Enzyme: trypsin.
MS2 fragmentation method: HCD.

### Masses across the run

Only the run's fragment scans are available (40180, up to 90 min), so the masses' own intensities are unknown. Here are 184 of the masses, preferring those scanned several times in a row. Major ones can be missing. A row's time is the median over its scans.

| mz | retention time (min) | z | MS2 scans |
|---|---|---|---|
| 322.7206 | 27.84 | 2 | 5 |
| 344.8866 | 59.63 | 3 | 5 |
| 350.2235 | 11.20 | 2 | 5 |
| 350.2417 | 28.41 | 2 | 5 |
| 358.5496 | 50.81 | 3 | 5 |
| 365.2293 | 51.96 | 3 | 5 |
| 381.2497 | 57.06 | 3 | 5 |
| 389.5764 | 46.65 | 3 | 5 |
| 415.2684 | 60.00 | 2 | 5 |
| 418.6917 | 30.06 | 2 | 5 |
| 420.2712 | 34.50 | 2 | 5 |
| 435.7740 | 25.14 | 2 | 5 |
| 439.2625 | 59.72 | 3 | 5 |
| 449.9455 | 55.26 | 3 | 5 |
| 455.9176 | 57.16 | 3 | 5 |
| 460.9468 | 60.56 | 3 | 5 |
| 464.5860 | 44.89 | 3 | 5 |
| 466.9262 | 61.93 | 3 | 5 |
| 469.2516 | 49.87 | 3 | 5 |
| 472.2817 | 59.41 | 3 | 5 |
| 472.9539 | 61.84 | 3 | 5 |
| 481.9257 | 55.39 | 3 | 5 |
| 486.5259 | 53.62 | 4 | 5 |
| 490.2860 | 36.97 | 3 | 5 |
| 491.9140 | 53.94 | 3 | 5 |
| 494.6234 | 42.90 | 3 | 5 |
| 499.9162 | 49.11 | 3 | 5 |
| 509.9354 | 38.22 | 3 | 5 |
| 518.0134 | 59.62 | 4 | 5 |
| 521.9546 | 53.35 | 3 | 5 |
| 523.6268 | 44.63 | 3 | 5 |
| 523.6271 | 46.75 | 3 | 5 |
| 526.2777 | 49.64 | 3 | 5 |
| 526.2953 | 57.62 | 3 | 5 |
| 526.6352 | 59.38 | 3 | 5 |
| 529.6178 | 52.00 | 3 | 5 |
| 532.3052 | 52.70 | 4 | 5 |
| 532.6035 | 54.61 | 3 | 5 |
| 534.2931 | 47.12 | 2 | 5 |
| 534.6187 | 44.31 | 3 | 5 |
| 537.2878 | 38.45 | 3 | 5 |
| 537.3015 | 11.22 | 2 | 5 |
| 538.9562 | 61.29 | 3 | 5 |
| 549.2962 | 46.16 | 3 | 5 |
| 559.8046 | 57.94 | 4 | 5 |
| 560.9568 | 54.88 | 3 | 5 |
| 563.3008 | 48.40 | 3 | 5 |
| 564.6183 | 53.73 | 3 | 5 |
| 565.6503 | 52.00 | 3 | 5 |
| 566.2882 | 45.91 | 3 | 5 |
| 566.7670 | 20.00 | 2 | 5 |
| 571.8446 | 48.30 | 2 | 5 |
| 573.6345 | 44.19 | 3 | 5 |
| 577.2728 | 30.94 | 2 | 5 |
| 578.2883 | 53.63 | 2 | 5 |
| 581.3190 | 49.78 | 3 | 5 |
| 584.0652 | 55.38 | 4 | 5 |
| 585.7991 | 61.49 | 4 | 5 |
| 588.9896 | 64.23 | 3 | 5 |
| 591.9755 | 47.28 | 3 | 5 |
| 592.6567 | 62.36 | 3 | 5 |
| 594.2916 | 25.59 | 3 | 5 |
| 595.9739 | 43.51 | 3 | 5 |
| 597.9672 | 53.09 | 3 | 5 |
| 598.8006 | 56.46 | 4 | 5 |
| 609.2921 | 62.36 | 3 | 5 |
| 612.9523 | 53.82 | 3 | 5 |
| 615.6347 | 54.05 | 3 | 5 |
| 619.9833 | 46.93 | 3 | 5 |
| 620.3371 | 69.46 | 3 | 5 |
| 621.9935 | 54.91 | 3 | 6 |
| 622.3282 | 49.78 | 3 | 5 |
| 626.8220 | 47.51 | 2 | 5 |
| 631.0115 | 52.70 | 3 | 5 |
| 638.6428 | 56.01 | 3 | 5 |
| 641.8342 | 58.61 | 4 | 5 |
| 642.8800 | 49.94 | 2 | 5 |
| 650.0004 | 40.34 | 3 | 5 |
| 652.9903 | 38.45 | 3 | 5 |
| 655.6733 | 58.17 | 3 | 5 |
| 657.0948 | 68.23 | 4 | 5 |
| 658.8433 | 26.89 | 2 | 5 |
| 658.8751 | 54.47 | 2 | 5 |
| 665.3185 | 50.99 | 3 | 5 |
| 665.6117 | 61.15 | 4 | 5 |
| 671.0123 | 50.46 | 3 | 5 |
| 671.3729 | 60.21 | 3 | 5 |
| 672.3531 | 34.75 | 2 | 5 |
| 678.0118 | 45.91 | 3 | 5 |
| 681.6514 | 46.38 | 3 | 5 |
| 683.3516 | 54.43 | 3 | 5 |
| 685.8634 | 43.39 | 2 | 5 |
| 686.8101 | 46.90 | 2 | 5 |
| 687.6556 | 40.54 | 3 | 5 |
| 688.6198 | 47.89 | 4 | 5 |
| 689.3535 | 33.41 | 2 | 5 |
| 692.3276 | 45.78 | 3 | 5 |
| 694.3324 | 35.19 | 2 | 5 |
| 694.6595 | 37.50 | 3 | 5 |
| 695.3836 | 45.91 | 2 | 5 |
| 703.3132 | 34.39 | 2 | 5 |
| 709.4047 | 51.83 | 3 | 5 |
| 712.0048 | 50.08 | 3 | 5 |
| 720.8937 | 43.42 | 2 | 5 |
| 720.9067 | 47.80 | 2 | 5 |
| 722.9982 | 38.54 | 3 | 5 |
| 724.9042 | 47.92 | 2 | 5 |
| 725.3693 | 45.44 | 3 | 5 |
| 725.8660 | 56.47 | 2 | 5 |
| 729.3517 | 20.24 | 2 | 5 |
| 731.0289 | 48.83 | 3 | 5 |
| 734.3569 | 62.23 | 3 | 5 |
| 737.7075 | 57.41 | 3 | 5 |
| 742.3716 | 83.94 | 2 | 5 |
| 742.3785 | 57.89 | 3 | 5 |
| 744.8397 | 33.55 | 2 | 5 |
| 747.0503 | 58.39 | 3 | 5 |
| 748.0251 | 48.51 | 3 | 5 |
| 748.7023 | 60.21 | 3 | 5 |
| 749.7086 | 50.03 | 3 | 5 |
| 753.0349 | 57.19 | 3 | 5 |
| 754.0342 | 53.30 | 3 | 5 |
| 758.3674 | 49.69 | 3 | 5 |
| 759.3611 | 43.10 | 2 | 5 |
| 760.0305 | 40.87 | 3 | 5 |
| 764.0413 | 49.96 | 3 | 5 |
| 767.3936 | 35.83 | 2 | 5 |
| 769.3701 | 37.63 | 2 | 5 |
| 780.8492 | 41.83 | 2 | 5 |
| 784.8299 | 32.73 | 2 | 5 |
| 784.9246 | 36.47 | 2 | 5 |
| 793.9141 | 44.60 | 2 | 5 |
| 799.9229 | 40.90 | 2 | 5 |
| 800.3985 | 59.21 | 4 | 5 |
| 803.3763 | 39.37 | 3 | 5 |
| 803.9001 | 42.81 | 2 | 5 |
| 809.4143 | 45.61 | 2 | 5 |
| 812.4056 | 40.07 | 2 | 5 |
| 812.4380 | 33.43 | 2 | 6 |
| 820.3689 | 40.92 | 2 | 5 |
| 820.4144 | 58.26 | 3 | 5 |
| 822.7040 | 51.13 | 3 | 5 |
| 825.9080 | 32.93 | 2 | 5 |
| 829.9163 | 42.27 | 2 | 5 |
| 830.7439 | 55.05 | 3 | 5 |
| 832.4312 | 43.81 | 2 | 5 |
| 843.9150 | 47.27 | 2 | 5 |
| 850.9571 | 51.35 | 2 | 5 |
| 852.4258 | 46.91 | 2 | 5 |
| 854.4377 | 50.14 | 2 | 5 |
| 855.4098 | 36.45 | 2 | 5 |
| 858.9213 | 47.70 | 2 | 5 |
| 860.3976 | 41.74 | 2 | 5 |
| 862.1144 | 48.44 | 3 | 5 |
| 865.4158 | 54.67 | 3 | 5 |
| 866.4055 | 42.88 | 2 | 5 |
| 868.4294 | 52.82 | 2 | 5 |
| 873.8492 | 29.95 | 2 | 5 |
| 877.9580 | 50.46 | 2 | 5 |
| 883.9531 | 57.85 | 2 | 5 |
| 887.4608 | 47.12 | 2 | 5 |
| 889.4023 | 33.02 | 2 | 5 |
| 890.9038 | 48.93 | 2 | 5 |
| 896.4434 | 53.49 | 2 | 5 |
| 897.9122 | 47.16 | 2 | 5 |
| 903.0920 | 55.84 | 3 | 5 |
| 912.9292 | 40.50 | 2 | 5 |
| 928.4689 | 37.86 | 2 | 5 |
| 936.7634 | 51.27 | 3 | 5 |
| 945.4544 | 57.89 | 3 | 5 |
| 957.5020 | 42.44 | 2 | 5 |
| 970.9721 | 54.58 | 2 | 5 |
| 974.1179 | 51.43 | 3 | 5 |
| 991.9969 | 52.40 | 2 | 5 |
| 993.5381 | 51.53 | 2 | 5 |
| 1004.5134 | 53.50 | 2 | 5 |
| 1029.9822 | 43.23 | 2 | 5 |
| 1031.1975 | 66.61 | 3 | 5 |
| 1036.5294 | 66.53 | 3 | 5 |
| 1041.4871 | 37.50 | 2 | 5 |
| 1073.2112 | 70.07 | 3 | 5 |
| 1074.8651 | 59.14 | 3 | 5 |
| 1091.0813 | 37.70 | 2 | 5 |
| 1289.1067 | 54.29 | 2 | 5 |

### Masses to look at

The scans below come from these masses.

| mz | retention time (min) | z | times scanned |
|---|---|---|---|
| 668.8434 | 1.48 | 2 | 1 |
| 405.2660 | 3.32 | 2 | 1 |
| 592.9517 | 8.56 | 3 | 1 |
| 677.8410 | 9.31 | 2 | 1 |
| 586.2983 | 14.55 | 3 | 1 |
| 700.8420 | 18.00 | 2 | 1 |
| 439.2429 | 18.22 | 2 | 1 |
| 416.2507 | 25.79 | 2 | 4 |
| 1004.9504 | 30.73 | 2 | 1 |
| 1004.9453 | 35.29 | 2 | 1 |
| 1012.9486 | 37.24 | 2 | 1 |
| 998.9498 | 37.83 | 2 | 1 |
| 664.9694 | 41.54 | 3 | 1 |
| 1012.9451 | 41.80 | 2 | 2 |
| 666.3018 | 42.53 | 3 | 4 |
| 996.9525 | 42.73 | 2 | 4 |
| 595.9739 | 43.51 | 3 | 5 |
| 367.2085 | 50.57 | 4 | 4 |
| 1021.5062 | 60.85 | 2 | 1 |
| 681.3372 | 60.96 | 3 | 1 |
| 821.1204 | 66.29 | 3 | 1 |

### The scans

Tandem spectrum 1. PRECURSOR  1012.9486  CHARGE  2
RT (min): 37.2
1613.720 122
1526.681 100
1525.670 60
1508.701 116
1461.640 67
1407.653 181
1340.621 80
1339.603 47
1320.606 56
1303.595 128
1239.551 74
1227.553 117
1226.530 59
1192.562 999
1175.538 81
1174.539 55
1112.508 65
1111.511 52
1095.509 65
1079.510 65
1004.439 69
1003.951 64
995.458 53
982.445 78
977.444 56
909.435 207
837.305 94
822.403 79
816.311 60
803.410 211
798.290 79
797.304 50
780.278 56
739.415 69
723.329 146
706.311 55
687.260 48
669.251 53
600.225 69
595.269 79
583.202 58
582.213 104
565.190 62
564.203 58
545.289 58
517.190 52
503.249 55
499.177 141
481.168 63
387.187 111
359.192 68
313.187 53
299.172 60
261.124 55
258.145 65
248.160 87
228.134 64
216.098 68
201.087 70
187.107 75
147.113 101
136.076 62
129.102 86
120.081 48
Assignments: 147.113 [y1 +K] | 248.160 [y2 +T] | 595.269 [y4 +W[Dioxidation]E] | 723.329 [y5 +Q] | 822.403 [y6 +V] | 909.435 [y7 +S] | 1095.509 [y8 +W] | 1192.562 [y9 +P] | 1407.653 [y11 +SQ] | 1508.701 [y12 +T] | 517.190 [b5] | 129.102 [y1-H2O] | 359.192 [y3-H2O] | 706.311 [y5-NH3] | 1175.538 [y9-NH3] | 1303.595 [y10-NH3] | 499.177 [b5-H2O] | 600.225 [b6-H2O] | 687.260 [b7-H2O] | 1004.439 [p-NH3++] | 187.107 [internal SV] | 216.098 [internal NT] | 228.134 [internal VQ]
ID: EGDNTTSQPWSVQW[Dioxidation]ETK
Est. probability: 90%

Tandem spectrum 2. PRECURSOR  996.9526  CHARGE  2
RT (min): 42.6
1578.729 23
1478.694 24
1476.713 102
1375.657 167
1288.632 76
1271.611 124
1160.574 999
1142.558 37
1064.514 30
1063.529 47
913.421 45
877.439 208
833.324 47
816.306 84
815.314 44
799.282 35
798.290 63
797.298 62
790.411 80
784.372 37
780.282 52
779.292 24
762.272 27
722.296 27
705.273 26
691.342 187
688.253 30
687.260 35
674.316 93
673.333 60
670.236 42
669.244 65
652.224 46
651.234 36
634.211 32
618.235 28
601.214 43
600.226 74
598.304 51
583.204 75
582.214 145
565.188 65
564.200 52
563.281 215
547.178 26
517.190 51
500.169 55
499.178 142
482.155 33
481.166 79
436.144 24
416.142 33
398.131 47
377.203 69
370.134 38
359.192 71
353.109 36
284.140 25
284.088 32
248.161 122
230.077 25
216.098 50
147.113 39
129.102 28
Against scan 1, this peptide measures about 31.99 Da lighter. Recurring here: that scan's b5, y1 and y2. Shifted by that mass: that scan's y4 to 563.281, y5 to 691.342, y6 to 790.411, y7 to 877.439, y8 to 1063.529.
Assignments: 147.113 [y1 +K] | 248.161 [y2 +T] | 377.203 [y3 +E] | 563.281 [y4 +W] | 691.342 [y5 +Q] | 790.411 [y6 +V] | 877.439 [y7 +S] | 1063.529 [y8 +W] | 1160.574 [y9 +P] | 1288.632 [y10 +Q] | 1375.657 [y11 +S] | 1476.713 [y12 +T] | 416.142 [b4] | 517.190 [b5 +T] | 618.235 [b6 +T] | 705.273 [b7 +S] | 833.324 [b8 +Q] | 129.102 [y1-H2O] | 359.192 [y3-H2O] | 673.333 [y5-H2O] | 674.316 [y5-NH3] | 1142.558 [y9-H2O] | 1271.611 [y10-NH3] | 284.088 [b3-H2O] | 398.131 [b4-H2O] | 499.178 [b5-H2O] | 500.169 [b5-NH3] | 600.226 [b6-H2O] | 601.214 [b6-NH3] | 687.260 [b7-H2O] | 815.314 [b8-H2O] | 816.306 [b8-NH3] | 216.098 [internal NT] | 230.077 [internal DN] | 284.140 [internal PW]
ID: EGDNTTSQPWSVQWETK
Est. probability: 99%

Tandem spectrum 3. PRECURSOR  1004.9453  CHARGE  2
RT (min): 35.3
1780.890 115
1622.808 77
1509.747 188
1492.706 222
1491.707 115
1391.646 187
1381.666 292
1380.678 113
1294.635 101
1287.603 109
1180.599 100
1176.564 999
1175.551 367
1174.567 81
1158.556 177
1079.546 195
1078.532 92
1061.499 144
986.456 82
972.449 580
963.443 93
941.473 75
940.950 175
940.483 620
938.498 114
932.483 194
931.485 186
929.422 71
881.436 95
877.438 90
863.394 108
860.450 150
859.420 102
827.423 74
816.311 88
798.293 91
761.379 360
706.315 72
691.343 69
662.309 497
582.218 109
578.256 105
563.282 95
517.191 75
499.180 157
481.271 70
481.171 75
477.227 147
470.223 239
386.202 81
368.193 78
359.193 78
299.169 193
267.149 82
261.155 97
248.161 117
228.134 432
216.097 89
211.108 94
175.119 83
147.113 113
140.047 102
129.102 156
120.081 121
Against scan 2, the neutral mass is about 15.99 Da heavier. Recurring here: scan 2's b5, y1, y2, y4, y5 and y7. Moved by the same mass: that scan's y9 to 1176.564, y11 to 1391.646, y12 to 1492.706.
Assignments: 147.113 [y1 +K] | 248.161 [y2 +T] | 563.282 [y4 +WE] | 691.343 [y5 +Q] | 877.438 [y7 +SV] | 1176.564 [y9 +PW[Oxidation]] | 1391.646 [y11 +SQ] | 1492.706 [y12 +T] | 517.191 [b5] | 129.102 [y1-H2O] | 359.193 [y3-H2O] | 859.420 [y7-H2O] | 1061.499 [y8-H2O] | 1158.556 [y9-H2O] | 1287.603 [y10-NH3] | 499.180 [b5-H2O] | 816.311 [b8-NH3]
ID: EGDNTTSQPW[Oxidation]SVQWETK
Est. probability: 65%
Other contenders: EGDNTTSQP[Oxidation]WSVQWETK 5%
The peaks do not settle the modification site.

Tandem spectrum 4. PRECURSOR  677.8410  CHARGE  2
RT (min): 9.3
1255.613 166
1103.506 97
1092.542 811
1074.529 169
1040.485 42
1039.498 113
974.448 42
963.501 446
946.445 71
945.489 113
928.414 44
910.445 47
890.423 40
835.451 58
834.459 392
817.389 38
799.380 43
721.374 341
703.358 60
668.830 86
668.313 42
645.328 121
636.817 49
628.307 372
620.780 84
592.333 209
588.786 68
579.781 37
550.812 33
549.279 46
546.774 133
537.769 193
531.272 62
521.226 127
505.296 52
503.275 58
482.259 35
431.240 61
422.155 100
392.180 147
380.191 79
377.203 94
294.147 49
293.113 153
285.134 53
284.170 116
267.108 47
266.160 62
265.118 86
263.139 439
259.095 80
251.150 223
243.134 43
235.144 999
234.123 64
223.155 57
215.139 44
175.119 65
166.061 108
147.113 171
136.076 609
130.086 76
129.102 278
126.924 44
Assignments: 147.113 [y1 +K] | 377.203 [y3 +TE] | 505.296 [y4 +K] | 592.333 [y5 +S] | 721.374 [y6 +E] | 834.459 [y7 +I] | 963.501 [y8 +E] | 482.259 [y8++] | 1092.542 [y9 +E] | 546.774 [y9++] | 1255.613 [y10 +Y] | 628.307 [y10++] | 263.139 [b2 +VY] | 392.180 [b3 +E] | 521.226 [b4 +E] | 129.102 [y1-H2O] | 130.086 [y1-NH3] | 703.358 [y6-H2O] | 945.489 [y8-H2O] | 1074.529 [y9-H2O] | 537.769 [y9-H2O++] | 235.144 [a2] | 668.830 [p-H2O++] | 215.139 [internal EI-CO] | 243.134 [internal EI] | 259.095 [internal EE] | 265.118 [internal YE-CO] | 293.113 [internal YE] | 422.155 [internal YEE] | 136.076 [Imm-Y]
ID: VYEEIESKTEK
Est. probability: 99%

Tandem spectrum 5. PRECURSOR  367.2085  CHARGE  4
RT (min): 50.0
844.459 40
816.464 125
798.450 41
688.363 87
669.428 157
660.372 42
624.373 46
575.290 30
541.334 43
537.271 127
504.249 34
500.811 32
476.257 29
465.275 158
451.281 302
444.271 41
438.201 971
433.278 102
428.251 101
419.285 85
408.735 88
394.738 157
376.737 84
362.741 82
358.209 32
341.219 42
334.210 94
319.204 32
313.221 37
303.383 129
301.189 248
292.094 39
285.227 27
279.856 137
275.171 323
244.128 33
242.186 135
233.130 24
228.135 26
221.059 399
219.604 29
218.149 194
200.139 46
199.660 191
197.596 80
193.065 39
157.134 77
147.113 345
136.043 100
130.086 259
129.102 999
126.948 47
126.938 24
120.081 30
Assignments: none made
ID: none found

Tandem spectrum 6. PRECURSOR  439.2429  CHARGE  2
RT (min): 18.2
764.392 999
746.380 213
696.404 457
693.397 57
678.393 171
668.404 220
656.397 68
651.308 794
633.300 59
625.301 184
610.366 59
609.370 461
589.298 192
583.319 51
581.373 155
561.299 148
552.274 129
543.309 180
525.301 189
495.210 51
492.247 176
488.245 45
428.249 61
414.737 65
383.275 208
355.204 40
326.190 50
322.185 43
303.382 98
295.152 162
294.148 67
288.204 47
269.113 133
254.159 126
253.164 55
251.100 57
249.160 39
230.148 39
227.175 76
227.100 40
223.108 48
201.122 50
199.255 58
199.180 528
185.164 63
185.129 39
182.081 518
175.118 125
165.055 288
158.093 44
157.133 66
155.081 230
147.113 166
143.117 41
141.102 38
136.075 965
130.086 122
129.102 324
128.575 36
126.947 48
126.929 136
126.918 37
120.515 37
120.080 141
Assignments: 182.081 [y1 +Y] | 269.113 [y2 +S] | 495.210 [y4 +PE] | 651.308 [y5 +R] | 764.392 [y6 +L] | 227.175 [b2 +IL] | 383.275 [b3 +R] | 609.370 [b5 +PE] | 696.404 [b6 +S] | 251.100 [y2-H2O] | 633.300 [y5-H2O] | 746.380 [y6-H2O] | 678.393 [b6-H2O] | 199.180 [a2] | 581.373 [a5] | 668.404 [a6] | 227.100 [internal PE] | 254.159 [internal RP] | 136.075 [Imm-Y]
ID: ILRPESY
Est. probability: 95%

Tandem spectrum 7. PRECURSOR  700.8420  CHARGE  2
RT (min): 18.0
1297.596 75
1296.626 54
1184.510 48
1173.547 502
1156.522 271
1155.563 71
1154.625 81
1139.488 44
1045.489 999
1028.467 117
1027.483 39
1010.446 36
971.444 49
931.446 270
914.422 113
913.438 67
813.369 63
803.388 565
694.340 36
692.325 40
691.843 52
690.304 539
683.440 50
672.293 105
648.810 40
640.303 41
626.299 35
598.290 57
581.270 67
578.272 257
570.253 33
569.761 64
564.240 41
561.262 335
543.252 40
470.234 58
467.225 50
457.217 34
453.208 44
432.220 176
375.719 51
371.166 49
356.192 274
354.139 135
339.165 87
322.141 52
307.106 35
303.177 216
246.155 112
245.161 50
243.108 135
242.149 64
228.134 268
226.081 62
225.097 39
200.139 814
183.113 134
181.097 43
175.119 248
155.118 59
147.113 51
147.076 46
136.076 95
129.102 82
Assignments: 175.119 [y1 +R] | 303.177 [y2 +Q] | 432.220 [y3 +E] | 561.262 [y4 +E] | 690.304 [y5 +E] | 803.388 [y6 +L] | 931.446 [y7 +Q] | 1045.489 [y8 +N] | 1173.547 [y9 +Q] | 228.134 [b2 +NL] | 356.192 [b3 +Q] | 470.234 [b4 +N] | 598.290 [b5 +Q] | 543.252 [y4-H2O] | 672.293 [y5-H2O] | 913.438 [y7-H2O] | 914.422 [y7-NH3] | 457.217 [y7-H2O++] | 1027.483 [y8-H2O] | 1028.467 [y8-NH3] | 1156.522 [y9-NH3] | 578.272 [y9-H2O++] | 339.165 [b3-NH3] | 453.208 [b4-NH3] | 581.270 [b5-NH3] | 200.139 [a2] | 692.325 [p-NH3++] | 242.149 [internal LQ] | 243.108 [internal QN] | 371.166 [internal QNQ]
ID: NLQNQLEEEQR
Est. probability: 99%

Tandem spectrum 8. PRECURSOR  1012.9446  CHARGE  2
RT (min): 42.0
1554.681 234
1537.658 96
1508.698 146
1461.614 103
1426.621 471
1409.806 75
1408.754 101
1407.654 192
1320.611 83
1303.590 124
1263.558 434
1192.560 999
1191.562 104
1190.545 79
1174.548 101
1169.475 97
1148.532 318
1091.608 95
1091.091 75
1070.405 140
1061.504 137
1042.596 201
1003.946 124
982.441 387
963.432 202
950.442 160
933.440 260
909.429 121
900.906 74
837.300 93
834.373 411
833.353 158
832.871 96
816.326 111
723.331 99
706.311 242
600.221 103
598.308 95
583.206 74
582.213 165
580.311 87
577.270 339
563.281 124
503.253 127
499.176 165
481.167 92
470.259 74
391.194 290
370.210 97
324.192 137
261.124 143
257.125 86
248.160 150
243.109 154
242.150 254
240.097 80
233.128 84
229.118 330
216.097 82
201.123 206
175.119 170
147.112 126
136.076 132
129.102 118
Assignments: 147.112 [y1 +K] | 248.160 [y2 +T] | 723.331 [y5 +QW[Dioxidation]E] | 909.429 [y7 +SV] | 1192.560 [y9 +PW] | 1320.611 [y10 +Q] | 1407.654 [y11 +S] | 1508.698 [y12 +T] | 129.102 [y1-H2O] | 1174.548 [y9-H2O] | 1303.590 [y10-NH3] | 499.176 [b5-H2O] | 600.221 [b6-H2O] | 1003.946 [p-H2O++]
ID: EGDNTTSQPWSVQW[Dioxidation]ETK
Est. probability: 30%

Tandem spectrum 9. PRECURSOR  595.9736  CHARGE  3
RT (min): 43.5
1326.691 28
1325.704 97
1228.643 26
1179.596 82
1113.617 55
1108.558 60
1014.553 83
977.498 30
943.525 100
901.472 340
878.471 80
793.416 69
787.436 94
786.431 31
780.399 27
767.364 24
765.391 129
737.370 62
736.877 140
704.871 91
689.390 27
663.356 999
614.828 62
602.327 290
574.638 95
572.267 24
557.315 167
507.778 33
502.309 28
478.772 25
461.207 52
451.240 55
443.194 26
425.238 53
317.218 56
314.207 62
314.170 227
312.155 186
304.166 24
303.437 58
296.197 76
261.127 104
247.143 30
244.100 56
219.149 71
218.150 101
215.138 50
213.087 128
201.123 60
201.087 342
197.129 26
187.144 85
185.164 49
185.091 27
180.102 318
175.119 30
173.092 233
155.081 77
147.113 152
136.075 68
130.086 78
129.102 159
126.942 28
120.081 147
Assignments: 147.113 [y1 +K] | 218.150 [y2 +A] | 317.218 [y3 +V] | 689.390 [y6 +RSE] | 901.472 [y8 +PD] | 451.240 [y8++] | 1014.553 [y9 +L] | 507.778 [y9++] | 1113.617 [y10 +V] | 557.315 [y10++] | 1228.643 [y11 +D] | 614.828 [y11++] | 1325.704 [y12 +P] | 663.356 [y12++] | 736.877 [y13++ +M[Oxidation]] | 793.416 [y14++ +L] | 201.087 [b2 +AE] | 314.170 [b3 +L] | 461.207 [b4 +M[Oxidation]] | 129.102 [y1-H2O] | 130.086 [y1-NH3] | 201.123 [y2-NH3] | 704.871 [y13-CH4SO++] | 443.194 [b4-H2O] | 173.092 [a2] | 574.638 [p-CH4SO+++] | 185.091 [internal PD-CO] | 213.087 [internal PD] | 261.127 [internal LM[Oxidation]] | 312.155 [internal PDV] | 425.238 [internal PDVL]
ID: AELM[Oxidation]PDVLPDRSEVAK
Est. probability: 99%

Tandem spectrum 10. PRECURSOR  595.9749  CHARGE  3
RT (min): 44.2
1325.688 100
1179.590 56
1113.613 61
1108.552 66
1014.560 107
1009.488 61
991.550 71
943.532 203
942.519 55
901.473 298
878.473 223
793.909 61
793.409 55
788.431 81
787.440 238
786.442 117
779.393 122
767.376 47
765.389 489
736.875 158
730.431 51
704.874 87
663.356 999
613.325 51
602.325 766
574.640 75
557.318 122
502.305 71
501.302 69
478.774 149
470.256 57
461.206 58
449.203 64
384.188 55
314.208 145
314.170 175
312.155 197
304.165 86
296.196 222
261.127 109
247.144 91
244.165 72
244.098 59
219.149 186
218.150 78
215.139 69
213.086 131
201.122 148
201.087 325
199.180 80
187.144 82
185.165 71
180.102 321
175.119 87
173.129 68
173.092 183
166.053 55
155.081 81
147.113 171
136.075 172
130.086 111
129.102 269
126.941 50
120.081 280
The same precursor as scan 9. The peaks in common include scan 9's y8, y9, y10, y10++, y12, y12++, y13++ and y14++.
Assignments: 147.113 [y1 +K] | 218.150 [y2 +A] | 901.473 [y8] | 1014.560 [y9 +L] | 1113.613 [y10 +V] | 557.318 [y10++] | 1325.688 [y12 +PD] | 663.356 [y12++] | 736.875 [y13++ +M[Oxidation]] | 793.409 [y14++ +L] | 201.087 [b2 +AE] | 314.170 [b3 +L] | 461.206 [b4 +M[Oxidation]] | 129.102 [y1-H2O] | 130.086 [y1-NH3] | 201.122 [y2-NH3] | 704.874 [y13-CH4SO++] | 173.092 [a2] | 574.640 [p-CH4SO+++] | 312.155 [internal PDV] | 793.909 [y14++ 13C]
ID: AELM[Oxidation]PDVLPDRSEVAK
Est. probability: 99%

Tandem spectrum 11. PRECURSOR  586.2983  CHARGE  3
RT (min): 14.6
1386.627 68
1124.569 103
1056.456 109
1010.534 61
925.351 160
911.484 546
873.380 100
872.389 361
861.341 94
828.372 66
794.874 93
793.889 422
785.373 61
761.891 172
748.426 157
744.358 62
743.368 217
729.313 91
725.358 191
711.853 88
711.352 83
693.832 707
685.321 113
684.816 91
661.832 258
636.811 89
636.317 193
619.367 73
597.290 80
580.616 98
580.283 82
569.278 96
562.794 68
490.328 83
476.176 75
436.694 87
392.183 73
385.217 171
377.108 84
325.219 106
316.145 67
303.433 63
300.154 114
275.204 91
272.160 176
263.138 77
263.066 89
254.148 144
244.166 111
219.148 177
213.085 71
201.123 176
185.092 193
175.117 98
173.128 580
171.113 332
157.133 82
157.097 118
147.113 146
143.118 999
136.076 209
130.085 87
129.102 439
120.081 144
Assignments: 147.113 [y1 +K] | 275.204 [y2 +K] | 490.328 [y4 +SK] | 619.367 [y5 +E] | 748.426 [y6 +E] | 911.484 [y7 +Y] | 1010.534 [y8 +V] | 562.794 [y9++ +N] | 636.317 [y10++ +M[Oxidation]] | 693.832 [y11++ +D] | 743.368 [y12++ +V] | 793.889 [y13++ +T] | 171.113 [b2 +GL] | 272.160 [b3 +T] | 129.102 [y1-H2O] | 130.085 [y1-NH3] | 661.832 [y11-CH4SO++] | 684.816 [y11-H2O++] | 685.321 [y11-NH3++] | 761.891 [y13-CH4SO++] | 785.373 [y13-NH3++] | 254.148 [b3-H2O] | 729.313 [b7-H2O] | 143.118 [a2] | 244.166 [a3] | 580.616 [p-NH3+++] | 173.128 [internal TV-CO] | 201.123 [internal TV] | 263.138 [internal VY] | 392.183 [internal VYE] | 136.076 [Imm-Y]
ID: GLTVDM[Oxidation]NVYEESKKK
Est. probability: 99%

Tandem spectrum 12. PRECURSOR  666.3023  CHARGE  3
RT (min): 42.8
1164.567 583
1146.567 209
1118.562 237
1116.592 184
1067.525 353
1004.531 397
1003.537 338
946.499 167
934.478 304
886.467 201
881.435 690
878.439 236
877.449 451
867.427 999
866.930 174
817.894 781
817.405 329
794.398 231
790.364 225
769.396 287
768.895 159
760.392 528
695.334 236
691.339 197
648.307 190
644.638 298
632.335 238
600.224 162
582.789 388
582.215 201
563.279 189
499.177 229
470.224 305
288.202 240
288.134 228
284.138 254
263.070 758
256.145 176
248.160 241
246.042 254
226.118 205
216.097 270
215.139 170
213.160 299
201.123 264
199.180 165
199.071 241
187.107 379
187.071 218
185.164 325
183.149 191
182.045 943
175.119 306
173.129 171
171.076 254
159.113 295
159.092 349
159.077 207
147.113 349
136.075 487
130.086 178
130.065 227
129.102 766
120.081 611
Assignments: 147.113 [y1 +K] | 248.160 [y2 +T] | 695.334 [y5 +QW[Trp->Kynurenin]E] | 794.398 [y6 +V] | 881.435 [y7 +S] | 1164.567 [y9 +PW] | 582.789 [y9++] | 187.071 [b2 +EG] | 129.102 [y1-H2O] | 130.086 [y1-NH3] | 1146.567 [y9-H2O] | 499.177 [b5-H2O] | 600.224 [b6-H2O] | 159.077 [a2] | 159.092 [Imm-W]
ID: EGDNTTSQPWSVQW[Trp->Kynurenin]ETK
Est. probability: 40%
Other contenders: EGDNTTSQPW[Trp->Kynurenin]SVQWETK 20%
The peaks do not settle the modification site.

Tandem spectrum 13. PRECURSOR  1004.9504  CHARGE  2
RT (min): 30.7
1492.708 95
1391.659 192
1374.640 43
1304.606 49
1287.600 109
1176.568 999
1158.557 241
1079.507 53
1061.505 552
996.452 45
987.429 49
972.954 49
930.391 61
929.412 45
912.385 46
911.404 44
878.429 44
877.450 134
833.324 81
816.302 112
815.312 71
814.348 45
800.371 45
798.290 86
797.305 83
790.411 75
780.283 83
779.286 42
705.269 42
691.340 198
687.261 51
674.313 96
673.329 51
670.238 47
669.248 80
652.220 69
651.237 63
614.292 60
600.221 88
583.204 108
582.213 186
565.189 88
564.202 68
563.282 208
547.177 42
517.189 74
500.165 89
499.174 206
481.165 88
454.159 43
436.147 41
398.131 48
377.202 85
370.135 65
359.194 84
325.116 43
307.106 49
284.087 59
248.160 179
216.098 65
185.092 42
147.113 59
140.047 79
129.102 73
Relative to scan 2, this peptide measures about 16.00 Da heavier. The peaks in common include scan 2's b8, y1, y2, y3, y4, y5, y6 and y7. Shifted by that mass: scan 2's y8 to 1079.507, y9 to 1176.568, y11 to 1391.659, y12 to 1492.708.
Assignments: 147.113 [y1 +K] | 248.160 [y2 +T] | 377.202 [y3 +E] | 563.282 [y4 +W] | 691.340 [y5 +Q] | 790.411 [y6 +V] | 877.450 [y7 +S] | 1079.507 [y8 +W[Oxidation]] | 1176.568 [y9 +P] | 1391.659 [y11 +SQ] | 1492.708 [y12 +T] | 517.189 [b5] | 705.269 [b7 +TS] | 833.324 [b8 +Q] | 129.102 [y1-H2O] | 359.194 [y3-H2O] | 673.329 [y5-H2O] | 674.313 [y5-NH3] | 1061.505 [y8-H2O] | 1158.557 [y9-H2O] | 1287.600 [y10-NH3] | 1374.640 [y11-NH3] | 284.087 [b3-H2O] | 398.131 [b4-H2O] | 499.174 [b5-H2O] | 500.165 [b5-NH3] | 600.221 [b6-H2O] | 687.261 [b7-H2O] | 815.312 [b8-H2O] | 816.302 [b8-NH3] | 216.098 [internal NT] | 614.292 [internal PW[Oxidation]SVQ] | 800.371 [internal PW[Oxidation]SVQW]
ID: EGDNTTSQPW[Oxidation]SVQWETK
Est. probability: 90%

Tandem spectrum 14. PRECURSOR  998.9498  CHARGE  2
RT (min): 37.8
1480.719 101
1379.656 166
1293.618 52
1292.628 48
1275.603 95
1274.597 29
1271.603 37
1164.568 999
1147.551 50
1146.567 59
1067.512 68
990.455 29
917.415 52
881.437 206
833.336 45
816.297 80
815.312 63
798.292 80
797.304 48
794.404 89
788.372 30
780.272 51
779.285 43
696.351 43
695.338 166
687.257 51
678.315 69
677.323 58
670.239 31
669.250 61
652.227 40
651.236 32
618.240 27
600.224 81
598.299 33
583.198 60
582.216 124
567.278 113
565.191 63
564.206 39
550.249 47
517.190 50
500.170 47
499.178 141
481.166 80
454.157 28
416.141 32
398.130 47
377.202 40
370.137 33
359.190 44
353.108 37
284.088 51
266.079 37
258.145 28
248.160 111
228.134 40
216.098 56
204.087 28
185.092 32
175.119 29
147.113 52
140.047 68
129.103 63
Compared with scan 2, this peptide measures about 3.99 Da heavier. Shared peaks include that scan's b4, b5, b6, b8, y1, y2 and y3. Moved by the same mass: scan 2's y4 to 567.278, y5 to 695.338, y6 to 794.404, y7 to 881.437, y8 to 1067.512.
Assignments: 147.113 [y1 +K] | 248.160 [y2 +T] | 377.202 [y3 +E] | 567.278 [y4 +W[Trp->Kynurenin]] | 695.338 [y5 +Q] | 794.404 [y6 +V] | 881.437 [y7 +S] | 1067.512 [y8 +W] | 1164.568 [y9 +P] | 1292.628 [y10 +Q] | 1379.656 [y11 +S] | 1480.719 [y12 +T] | 416.141 [b4] | 517.190 [b5 +T] | 618.240 [b6 +T] | 833.336 [b8 +SQ] | 129.103 [y1-H2O] | 359.190 [y3-H2O] | 550.249 [y4-NH3] | 677.323 [y5-H2O] | 678.315 [y5-NH3] | 1146.567 [y9-H2O] | 1147.551 [y9-NH3] | 1275.603 [y10-NH3] | 284.088 [b3-H2O] | 398.130 [b4-H2O] | 499.178 [b5-H2O] | 500.170 [b5-NH3] | 600.224 [b6-H2O] | 687.257 [b7-H2O] | 815.312 [b8-H2O] | 816.297 [b8-NH3] | 216.098 [internal NT] | 228.134 [internal VQ] | 598.299 [internal PWSVQ] | 788.372 [internal PWSVQW[Trp->Kynurenin]]
ID: EGDNTTSQPWSVQW[Trp->Kynurenin]ETK
Est. probability: 90%

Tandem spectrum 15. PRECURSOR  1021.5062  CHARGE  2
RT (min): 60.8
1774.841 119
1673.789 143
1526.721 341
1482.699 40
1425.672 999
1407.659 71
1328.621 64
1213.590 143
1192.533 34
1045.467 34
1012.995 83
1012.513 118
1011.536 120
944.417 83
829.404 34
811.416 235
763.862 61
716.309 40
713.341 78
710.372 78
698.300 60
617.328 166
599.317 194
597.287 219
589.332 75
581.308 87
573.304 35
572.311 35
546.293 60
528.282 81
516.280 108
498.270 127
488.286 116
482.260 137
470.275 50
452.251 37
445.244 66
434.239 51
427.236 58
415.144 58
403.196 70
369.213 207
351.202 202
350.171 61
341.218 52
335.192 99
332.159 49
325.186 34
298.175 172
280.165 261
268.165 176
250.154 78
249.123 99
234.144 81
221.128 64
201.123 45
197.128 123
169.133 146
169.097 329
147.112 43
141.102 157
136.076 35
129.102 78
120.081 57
Assignments: 147.112 [y1 +K] | 234.144 [y2 +S] | 335.192 [y3 +T] | 482.260 [y4 +F] | 597.287 [y5 +D] | 710.372 [y6 +I] | 811.416 [y7 +T] | 1011.536 [y9 +SI] | 1213.590 [y11 +SD] | 1328.621 [y12 +D] | 1425.672 [y13 +P] | 713.341 [y13++] | 1526.721 [y14 +T] | 763.862 [y14++] | 1673.789 [y15 +F] | 1774.841 [y16 +T] | 169.097 [b2 +AP] | 268.165 [b3 +V] | 369.213 [b4 +T] | 516.280 [b5 +F] | 617.328 [b6 +T] | 829.404 [b8 +PD] | 129.102 [y1-H2O] | 1407.659 [y13-H2O] | 250.154 [b3-H2O] | 351.202 [b4-H2O] | 498.270 [b5-H2O] | 599.317 [b6-H2O] | 141.102 [a2] | 341.218 [a4] | 488.286 [a5] | 589.332 [a6] | 1012.995 [p-NH3++] | 169.133 [internal PV-CO] | 197.128 [internal PV] | 201.123 [internal VT] | 221.128 [internal TF-CO] | 249.123 [internal TF] | 280.165 [internal PVT-H2O] | 298.175 [internal PVT] | 332.159 [internal TFT-H2O] | 350.171 [internal TFT] | 415.144 [internal PDSD] | 445.244 [internal PVTF] | 546.293 [internal PVTFT] | 120.081 [Imm-F]
ID: APVTFTPDSDSITIDFTSK
Est. probability: 99%

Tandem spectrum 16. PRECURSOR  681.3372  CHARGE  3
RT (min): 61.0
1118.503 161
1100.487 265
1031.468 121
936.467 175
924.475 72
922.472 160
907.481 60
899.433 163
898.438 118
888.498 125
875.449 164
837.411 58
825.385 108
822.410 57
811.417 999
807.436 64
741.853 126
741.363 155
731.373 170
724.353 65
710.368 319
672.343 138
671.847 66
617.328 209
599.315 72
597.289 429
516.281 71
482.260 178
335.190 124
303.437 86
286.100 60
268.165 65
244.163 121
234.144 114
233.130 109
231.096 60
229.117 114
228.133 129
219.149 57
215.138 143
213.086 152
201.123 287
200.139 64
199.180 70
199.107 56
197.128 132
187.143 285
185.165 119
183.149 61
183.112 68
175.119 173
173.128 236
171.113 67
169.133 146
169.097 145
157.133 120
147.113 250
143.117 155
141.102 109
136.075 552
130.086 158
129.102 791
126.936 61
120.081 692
The same neutral mass as scan 15, in a different charge state and at about the same time. Shared peaks include scan 15's b6, y1, y2, y3, y4, y5, y6 and y7.
Assignments: 147.113 [y1 +K] | 234.144 [y2 +S] | 335.190 [y3 +T] | 482.260 [y4 +F] | 597.289 [y5 +D] | 710.368 [y6 +I] | 811.417 [y7 +T] | 169.097 [b2 +AP] | 268.165 [b3 +V] | 516.281 [b5 +TF] | 617.328 [b6 +T] | 1031.468 [b10] | 1118.503 [b11 +S] | 129.102 [y1-H2O] | 130.086 [y1-NH3] | 907.481 [y8-NH3] | 599.315 [b6-H2O] | 898.438 [b9-H2O] | 1100.487 [b11-H2O] | 141.102 [a2] | 169.133 [internal PV-CO] | 171.113 [internal TP-CO] | 173.128 [internal VT-CO] | 183.112 [internal VT-H2O] | 187.143 [internal IT-CO] | 197.128 [internal PV] | 199.107 [internal TP] | 201.123 [internal VT] | 213.086 [internal PD] | 215.138 [internal IT] | 229.117 [internal ID] | 120.081 [Imm-F]
ID: APVTFTPDSDSITIDFTSK
Est. probability: 99%

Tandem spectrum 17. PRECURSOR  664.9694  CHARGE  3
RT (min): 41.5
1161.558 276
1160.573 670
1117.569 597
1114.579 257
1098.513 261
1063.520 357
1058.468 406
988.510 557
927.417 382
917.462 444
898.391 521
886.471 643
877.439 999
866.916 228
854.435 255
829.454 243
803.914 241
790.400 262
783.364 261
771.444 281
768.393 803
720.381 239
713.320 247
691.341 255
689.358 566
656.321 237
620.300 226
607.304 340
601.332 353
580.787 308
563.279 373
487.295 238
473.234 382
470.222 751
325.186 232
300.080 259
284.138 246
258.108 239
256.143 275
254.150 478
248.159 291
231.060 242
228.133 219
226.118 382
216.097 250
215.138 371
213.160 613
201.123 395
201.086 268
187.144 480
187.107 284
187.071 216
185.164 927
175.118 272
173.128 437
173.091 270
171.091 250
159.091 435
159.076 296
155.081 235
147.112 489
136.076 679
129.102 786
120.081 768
Same neutral mass as scan 2, at another charge. Recurring here: that scan's y1, y2, y4, y5, y6, y7, y8 and y9.
Assignments: 147.112 [y1 +K] | 248.159 [y2 +T] | 563.279 [y4 +WE] | 691.341 [y5 +Q] | 790.400 [y6 +V] | 877.439 [y7 +S] | 1063.520 [y8 +W] | 1160.573 [y9 +P] | 580.787 [y9++] | 187.071 [b2 +EG] | 129.102 [y1-H2O] | 159.076 [a2] | 159.091 [Imm-W]
ID: EGDNTTSQPWSVQWETK
Est. probability: 99%

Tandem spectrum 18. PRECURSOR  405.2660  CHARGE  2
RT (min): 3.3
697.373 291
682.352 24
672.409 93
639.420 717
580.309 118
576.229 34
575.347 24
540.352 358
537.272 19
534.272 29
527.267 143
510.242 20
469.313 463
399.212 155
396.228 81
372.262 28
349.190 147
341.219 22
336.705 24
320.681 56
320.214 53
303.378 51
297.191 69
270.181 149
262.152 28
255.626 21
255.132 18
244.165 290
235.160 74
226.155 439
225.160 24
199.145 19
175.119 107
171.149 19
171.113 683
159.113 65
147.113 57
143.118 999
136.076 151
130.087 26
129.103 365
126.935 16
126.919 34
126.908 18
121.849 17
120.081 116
Assignments: 147.113 [y1 +K] | 244.165 [y2 +P] | 372.262 [y3 +K] | 469.313 [y4 +P] | 235.160 [y4++] | 540.352 [y5 +A] | 639.420 [y6 +V] | 320.214 [y6++] | 171.113 [b2 +LG] | 270.181 [b3 +V] | 341.219 [b4 +A] | 129.103 [y1-H2O] | 130.087 [y1-NH3] | 226.155 [y2-H2O] | 143.118 [a2] | 297.191 [internal APK]
ID: LGVAPKPK
Est. probability: 98%

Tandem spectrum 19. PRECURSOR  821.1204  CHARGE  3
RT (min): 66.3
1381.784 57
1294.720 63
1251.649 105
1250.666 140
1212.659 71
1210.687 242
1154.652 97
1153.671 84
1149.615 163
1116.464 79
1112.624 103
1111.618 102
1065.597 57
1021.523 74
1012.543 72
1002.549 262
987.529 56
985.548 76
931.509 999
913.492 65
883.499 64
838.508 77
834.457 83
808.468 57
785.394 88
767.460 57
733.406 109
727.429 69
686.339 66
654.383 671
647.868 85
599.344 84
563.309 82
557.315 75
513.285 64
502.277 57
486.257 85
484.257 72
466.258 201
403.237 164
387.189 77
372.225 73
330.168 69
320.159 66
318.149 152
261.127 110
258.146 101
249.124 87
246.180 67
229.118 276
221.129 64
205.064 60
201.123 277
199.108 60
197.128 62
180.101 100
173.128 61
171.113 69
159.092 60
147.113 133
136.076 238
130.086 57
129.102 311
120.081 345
Assignments: none made
ID: none found

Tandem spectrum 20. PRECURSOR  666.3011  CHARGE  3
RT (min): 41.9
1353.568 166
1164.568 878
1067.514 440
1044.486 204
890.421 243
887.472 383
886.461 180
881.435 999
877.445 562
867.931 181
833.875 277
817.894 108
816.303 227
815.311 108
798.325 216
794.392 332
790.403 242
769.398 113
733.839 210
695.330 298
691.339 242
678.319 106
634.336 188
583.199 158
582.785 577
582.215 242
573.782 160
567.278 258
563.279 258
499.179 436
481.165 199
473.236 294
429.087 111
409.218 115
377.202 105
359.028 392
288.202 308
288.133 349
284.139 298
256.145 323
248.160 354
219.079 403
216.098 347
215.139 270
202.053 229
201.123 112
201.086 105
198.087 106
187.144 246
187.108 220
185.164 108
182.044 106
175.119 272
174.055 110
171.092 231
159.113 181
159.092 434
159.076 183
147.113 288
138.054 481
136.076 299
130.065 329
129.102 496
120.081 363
Same neutral mass as scan 14, at another charge, but 4 min later. Shared peaks include scan 14's y1, y2, y3, y4, y5, y7, y8 and y9.
Assignments: 147.113 [y1 +K] | 248.160 [y2 +T] | 377.202 [y3 +E] | 567.278 [y4 +W[Trp->Kynurenin]] | 284.139 [y4++] | 695.330 [y5 +Q] | 881.435 [y7 +SV] | 1067.514 [y8 +W] | 1164.568 [y9 +P] | 582.785 [y9++] | 129.102 [y1-H2O] | 573.782 [y9-H2O++] | 499.179 [b5-H2O] | 815.311 [b8-H2O] | 816.303 [b8-NH3] | 159.076 [a2] | 159.092 [Imm-W]
ID: EGDNTTSQPWSVQW[Trp->Kynurenin]ETK
Est. probability: 65%
Other contenders: EGDNTTSQPW[Trp->Kynurenin]SVQWETK 20%
The peaks do not settle the modification site.

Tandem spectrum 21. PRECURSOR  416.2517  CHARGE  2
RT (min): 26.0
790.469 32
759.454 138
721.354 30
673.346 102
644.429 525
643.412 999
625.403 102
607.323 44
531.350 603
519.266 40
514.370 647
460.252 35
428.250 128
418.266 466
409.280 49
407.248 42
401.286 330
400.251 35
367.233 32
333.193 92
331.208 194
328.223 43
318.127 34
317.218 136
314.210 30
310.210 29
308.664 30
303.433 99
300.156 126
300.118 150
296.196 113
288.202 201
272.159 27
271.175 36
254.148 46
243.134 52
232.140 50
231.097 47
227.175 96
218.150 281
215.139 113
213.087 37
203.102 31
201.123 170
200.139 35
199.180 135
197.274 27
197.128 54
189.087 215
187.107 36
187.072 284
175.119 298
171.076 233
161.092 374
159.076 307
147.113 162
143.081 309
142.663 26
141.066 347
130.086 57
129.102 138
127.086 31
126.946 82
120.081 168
Assignments: none made
ID: unknown

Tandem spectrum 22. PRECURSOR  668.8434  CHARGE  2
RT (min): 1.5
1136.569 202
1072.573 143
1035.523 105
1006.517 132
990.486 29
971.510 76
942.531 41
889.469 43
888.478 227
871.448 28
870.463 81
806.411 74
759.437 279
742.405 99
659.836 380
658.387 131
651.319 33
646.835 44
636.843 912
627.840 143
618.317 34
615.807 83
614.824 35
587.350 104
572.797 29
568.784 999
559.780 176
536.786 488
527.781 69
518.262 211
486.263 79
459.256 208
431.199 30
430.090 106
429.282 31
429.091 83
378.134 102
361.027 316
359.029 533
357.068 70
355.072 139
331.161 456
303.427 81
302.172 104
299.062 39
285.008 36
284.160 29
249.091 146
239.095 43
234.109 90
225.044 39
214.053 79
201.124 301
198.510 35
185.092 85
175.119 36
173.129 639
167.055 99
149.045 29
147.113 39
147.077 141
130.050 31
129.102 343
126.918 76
Assignments: 147.077 [y1 +Q] | 234.109 [y2 +S] | 331.161 [y3 +P] | 459.256 [y4 +K] | 587.350 [y5 +K] | 658.387 [y6 +A] | 759.437 [y7 +T] | 888.478 [y8 +E] | 1035.523 [y9 +M[Oxidation]] | 518.262 [y9++] | 1136.569 [y10 +T] | 568.784 [y10++] | 618.317 [y11++ +V] | 201.124 [b2 +TV] | 302.172 [b3 +T] | 1006.517 [b9] | 130.050 [y1-NH3] | 742.405 [y7-NH3] | 870.463 [y8-H2O] | 871.448 [y8-NH3] | 971.510 [y9-CH4SO] | 486.263 [y9-CH4SO++] | 536.786 [y10-CH4SO++] | 559.780 [y10-H2O++] | 284.160 [b3-H2O] | 431.199 [b4-H2O] | 942.531 [b9-CH4SO] | 173.129 [a2] | 636.843 [p-CH4SO++] | 659.836 [p-H2O++] | 185.092 [internal PS] | 249.091 [internal TM[Oxidation]] | 378.134 [internal TM[Oxidation]E] | 429.282 [internal TAKK]
ID: TVTM[Oxidation]ETAKKPSQ
Est. probability: 99%

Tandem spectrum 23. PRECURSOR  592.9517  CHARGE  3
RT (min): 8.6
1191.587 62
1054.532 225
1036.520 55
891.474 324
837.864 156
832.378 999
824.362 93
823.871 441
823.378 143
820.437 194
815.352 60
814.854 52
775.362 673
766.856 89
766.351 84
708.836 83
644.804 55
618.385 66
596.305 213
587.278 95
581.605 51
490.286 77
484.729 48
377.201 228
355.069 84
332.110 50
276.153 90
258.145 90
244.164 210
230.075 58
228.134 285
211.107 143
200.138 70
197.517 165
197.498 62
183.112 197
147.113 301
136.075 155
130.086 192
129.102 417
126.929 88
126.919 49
Assignments: 147.113 [y1 +K] | 276.153 [y2 +E] | 377.201 [y3 +T] | 490.286 [y4 +I] | 618.385 [y5 +K] | 820.437 [y7 +SD] | 891.474 [y8 +A] | 1054.532 [y9 +Y] | 1191.587 [y10 +H] | 596.305 [y10++] | 775.362 [y13++ +DEN] | 832.378 [y14++ +N] | 228.134 [b2 +LN] | 129.102 [y1-H2O] | 130.086 [y1-NH3] | 258.145 [y2-H2O] | 1036.520 [y9-H2O] | 644.804 [y11-NH3++] | 708.836 [y12-H2O++] | 766.351 [y13-H2O++] | 766.856 [y13-NH3++] | 823.378 [y14-H2O++] | 823.871 [y14-NH3++] | 211.107 [b2-NH3] | 200.138 [a2] | 587.278 [p-NH3+++] | 230.075 [internal ND] | 136.075 [Imm-Y]
ID: LNDENHYASDKITEK
Est. probability: 99%

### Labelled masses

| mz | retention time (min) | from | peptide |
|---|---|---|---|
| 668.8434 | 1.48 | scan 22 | TVTM[Oxidation]ETAKKPSQ |
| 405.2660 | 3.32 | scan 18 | LGVAPKPK |
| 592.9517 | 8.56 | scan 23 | LNDENHYASDKITEK |
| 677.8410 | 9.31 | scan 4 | VYEEIESKTEK |
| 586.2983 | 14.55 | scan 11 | GLTVDM[Oxidation]NVYEESKKK |
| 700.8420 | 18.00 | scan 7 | NLQNQLEEEQR |
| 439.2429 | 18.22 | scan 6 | ILRPESY |
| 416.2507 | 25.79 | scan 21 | not assigned |
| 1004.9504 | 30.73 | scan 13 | EGDNTTSQPW[Oxidation]SVQWETK |
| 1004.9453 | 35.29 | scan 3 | EGDNTTSQPW[Oxidation]SVQWETK (uncertain) |
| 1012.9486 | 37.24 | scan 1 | EGDNTTSQPWSVQW[Dioxidation]ETK |
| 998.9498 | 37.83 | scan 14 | EGDNTTSQPWSVQW[Trp->Kynurenin]ETK |
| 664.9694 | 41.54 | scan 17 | EGDNTTSQPWSVQWETK |
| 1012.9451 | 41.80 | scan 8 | EGDNTTSQPWSVQW[Dioxidation]ETK (only a guess) |
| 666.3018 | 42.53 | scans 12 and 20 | EGDNTTSQPWSVQW[Trp->Kynurenin]ETK (site uncertain) |
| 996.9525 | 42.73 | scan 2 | EGDNTTSQPWSVQWETK |
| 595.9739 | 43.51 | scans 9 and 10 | AELM[Oxidation]PDVLPDRSEVAK |
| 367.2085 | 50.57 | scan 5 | not assigned |
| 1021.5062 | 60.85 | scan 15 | APVTFTPDSDSITIDFTSK |
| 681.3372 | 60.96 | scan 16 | APVTFTPDSDSITIDFTSK |
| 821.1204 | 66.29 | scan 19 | not assigned |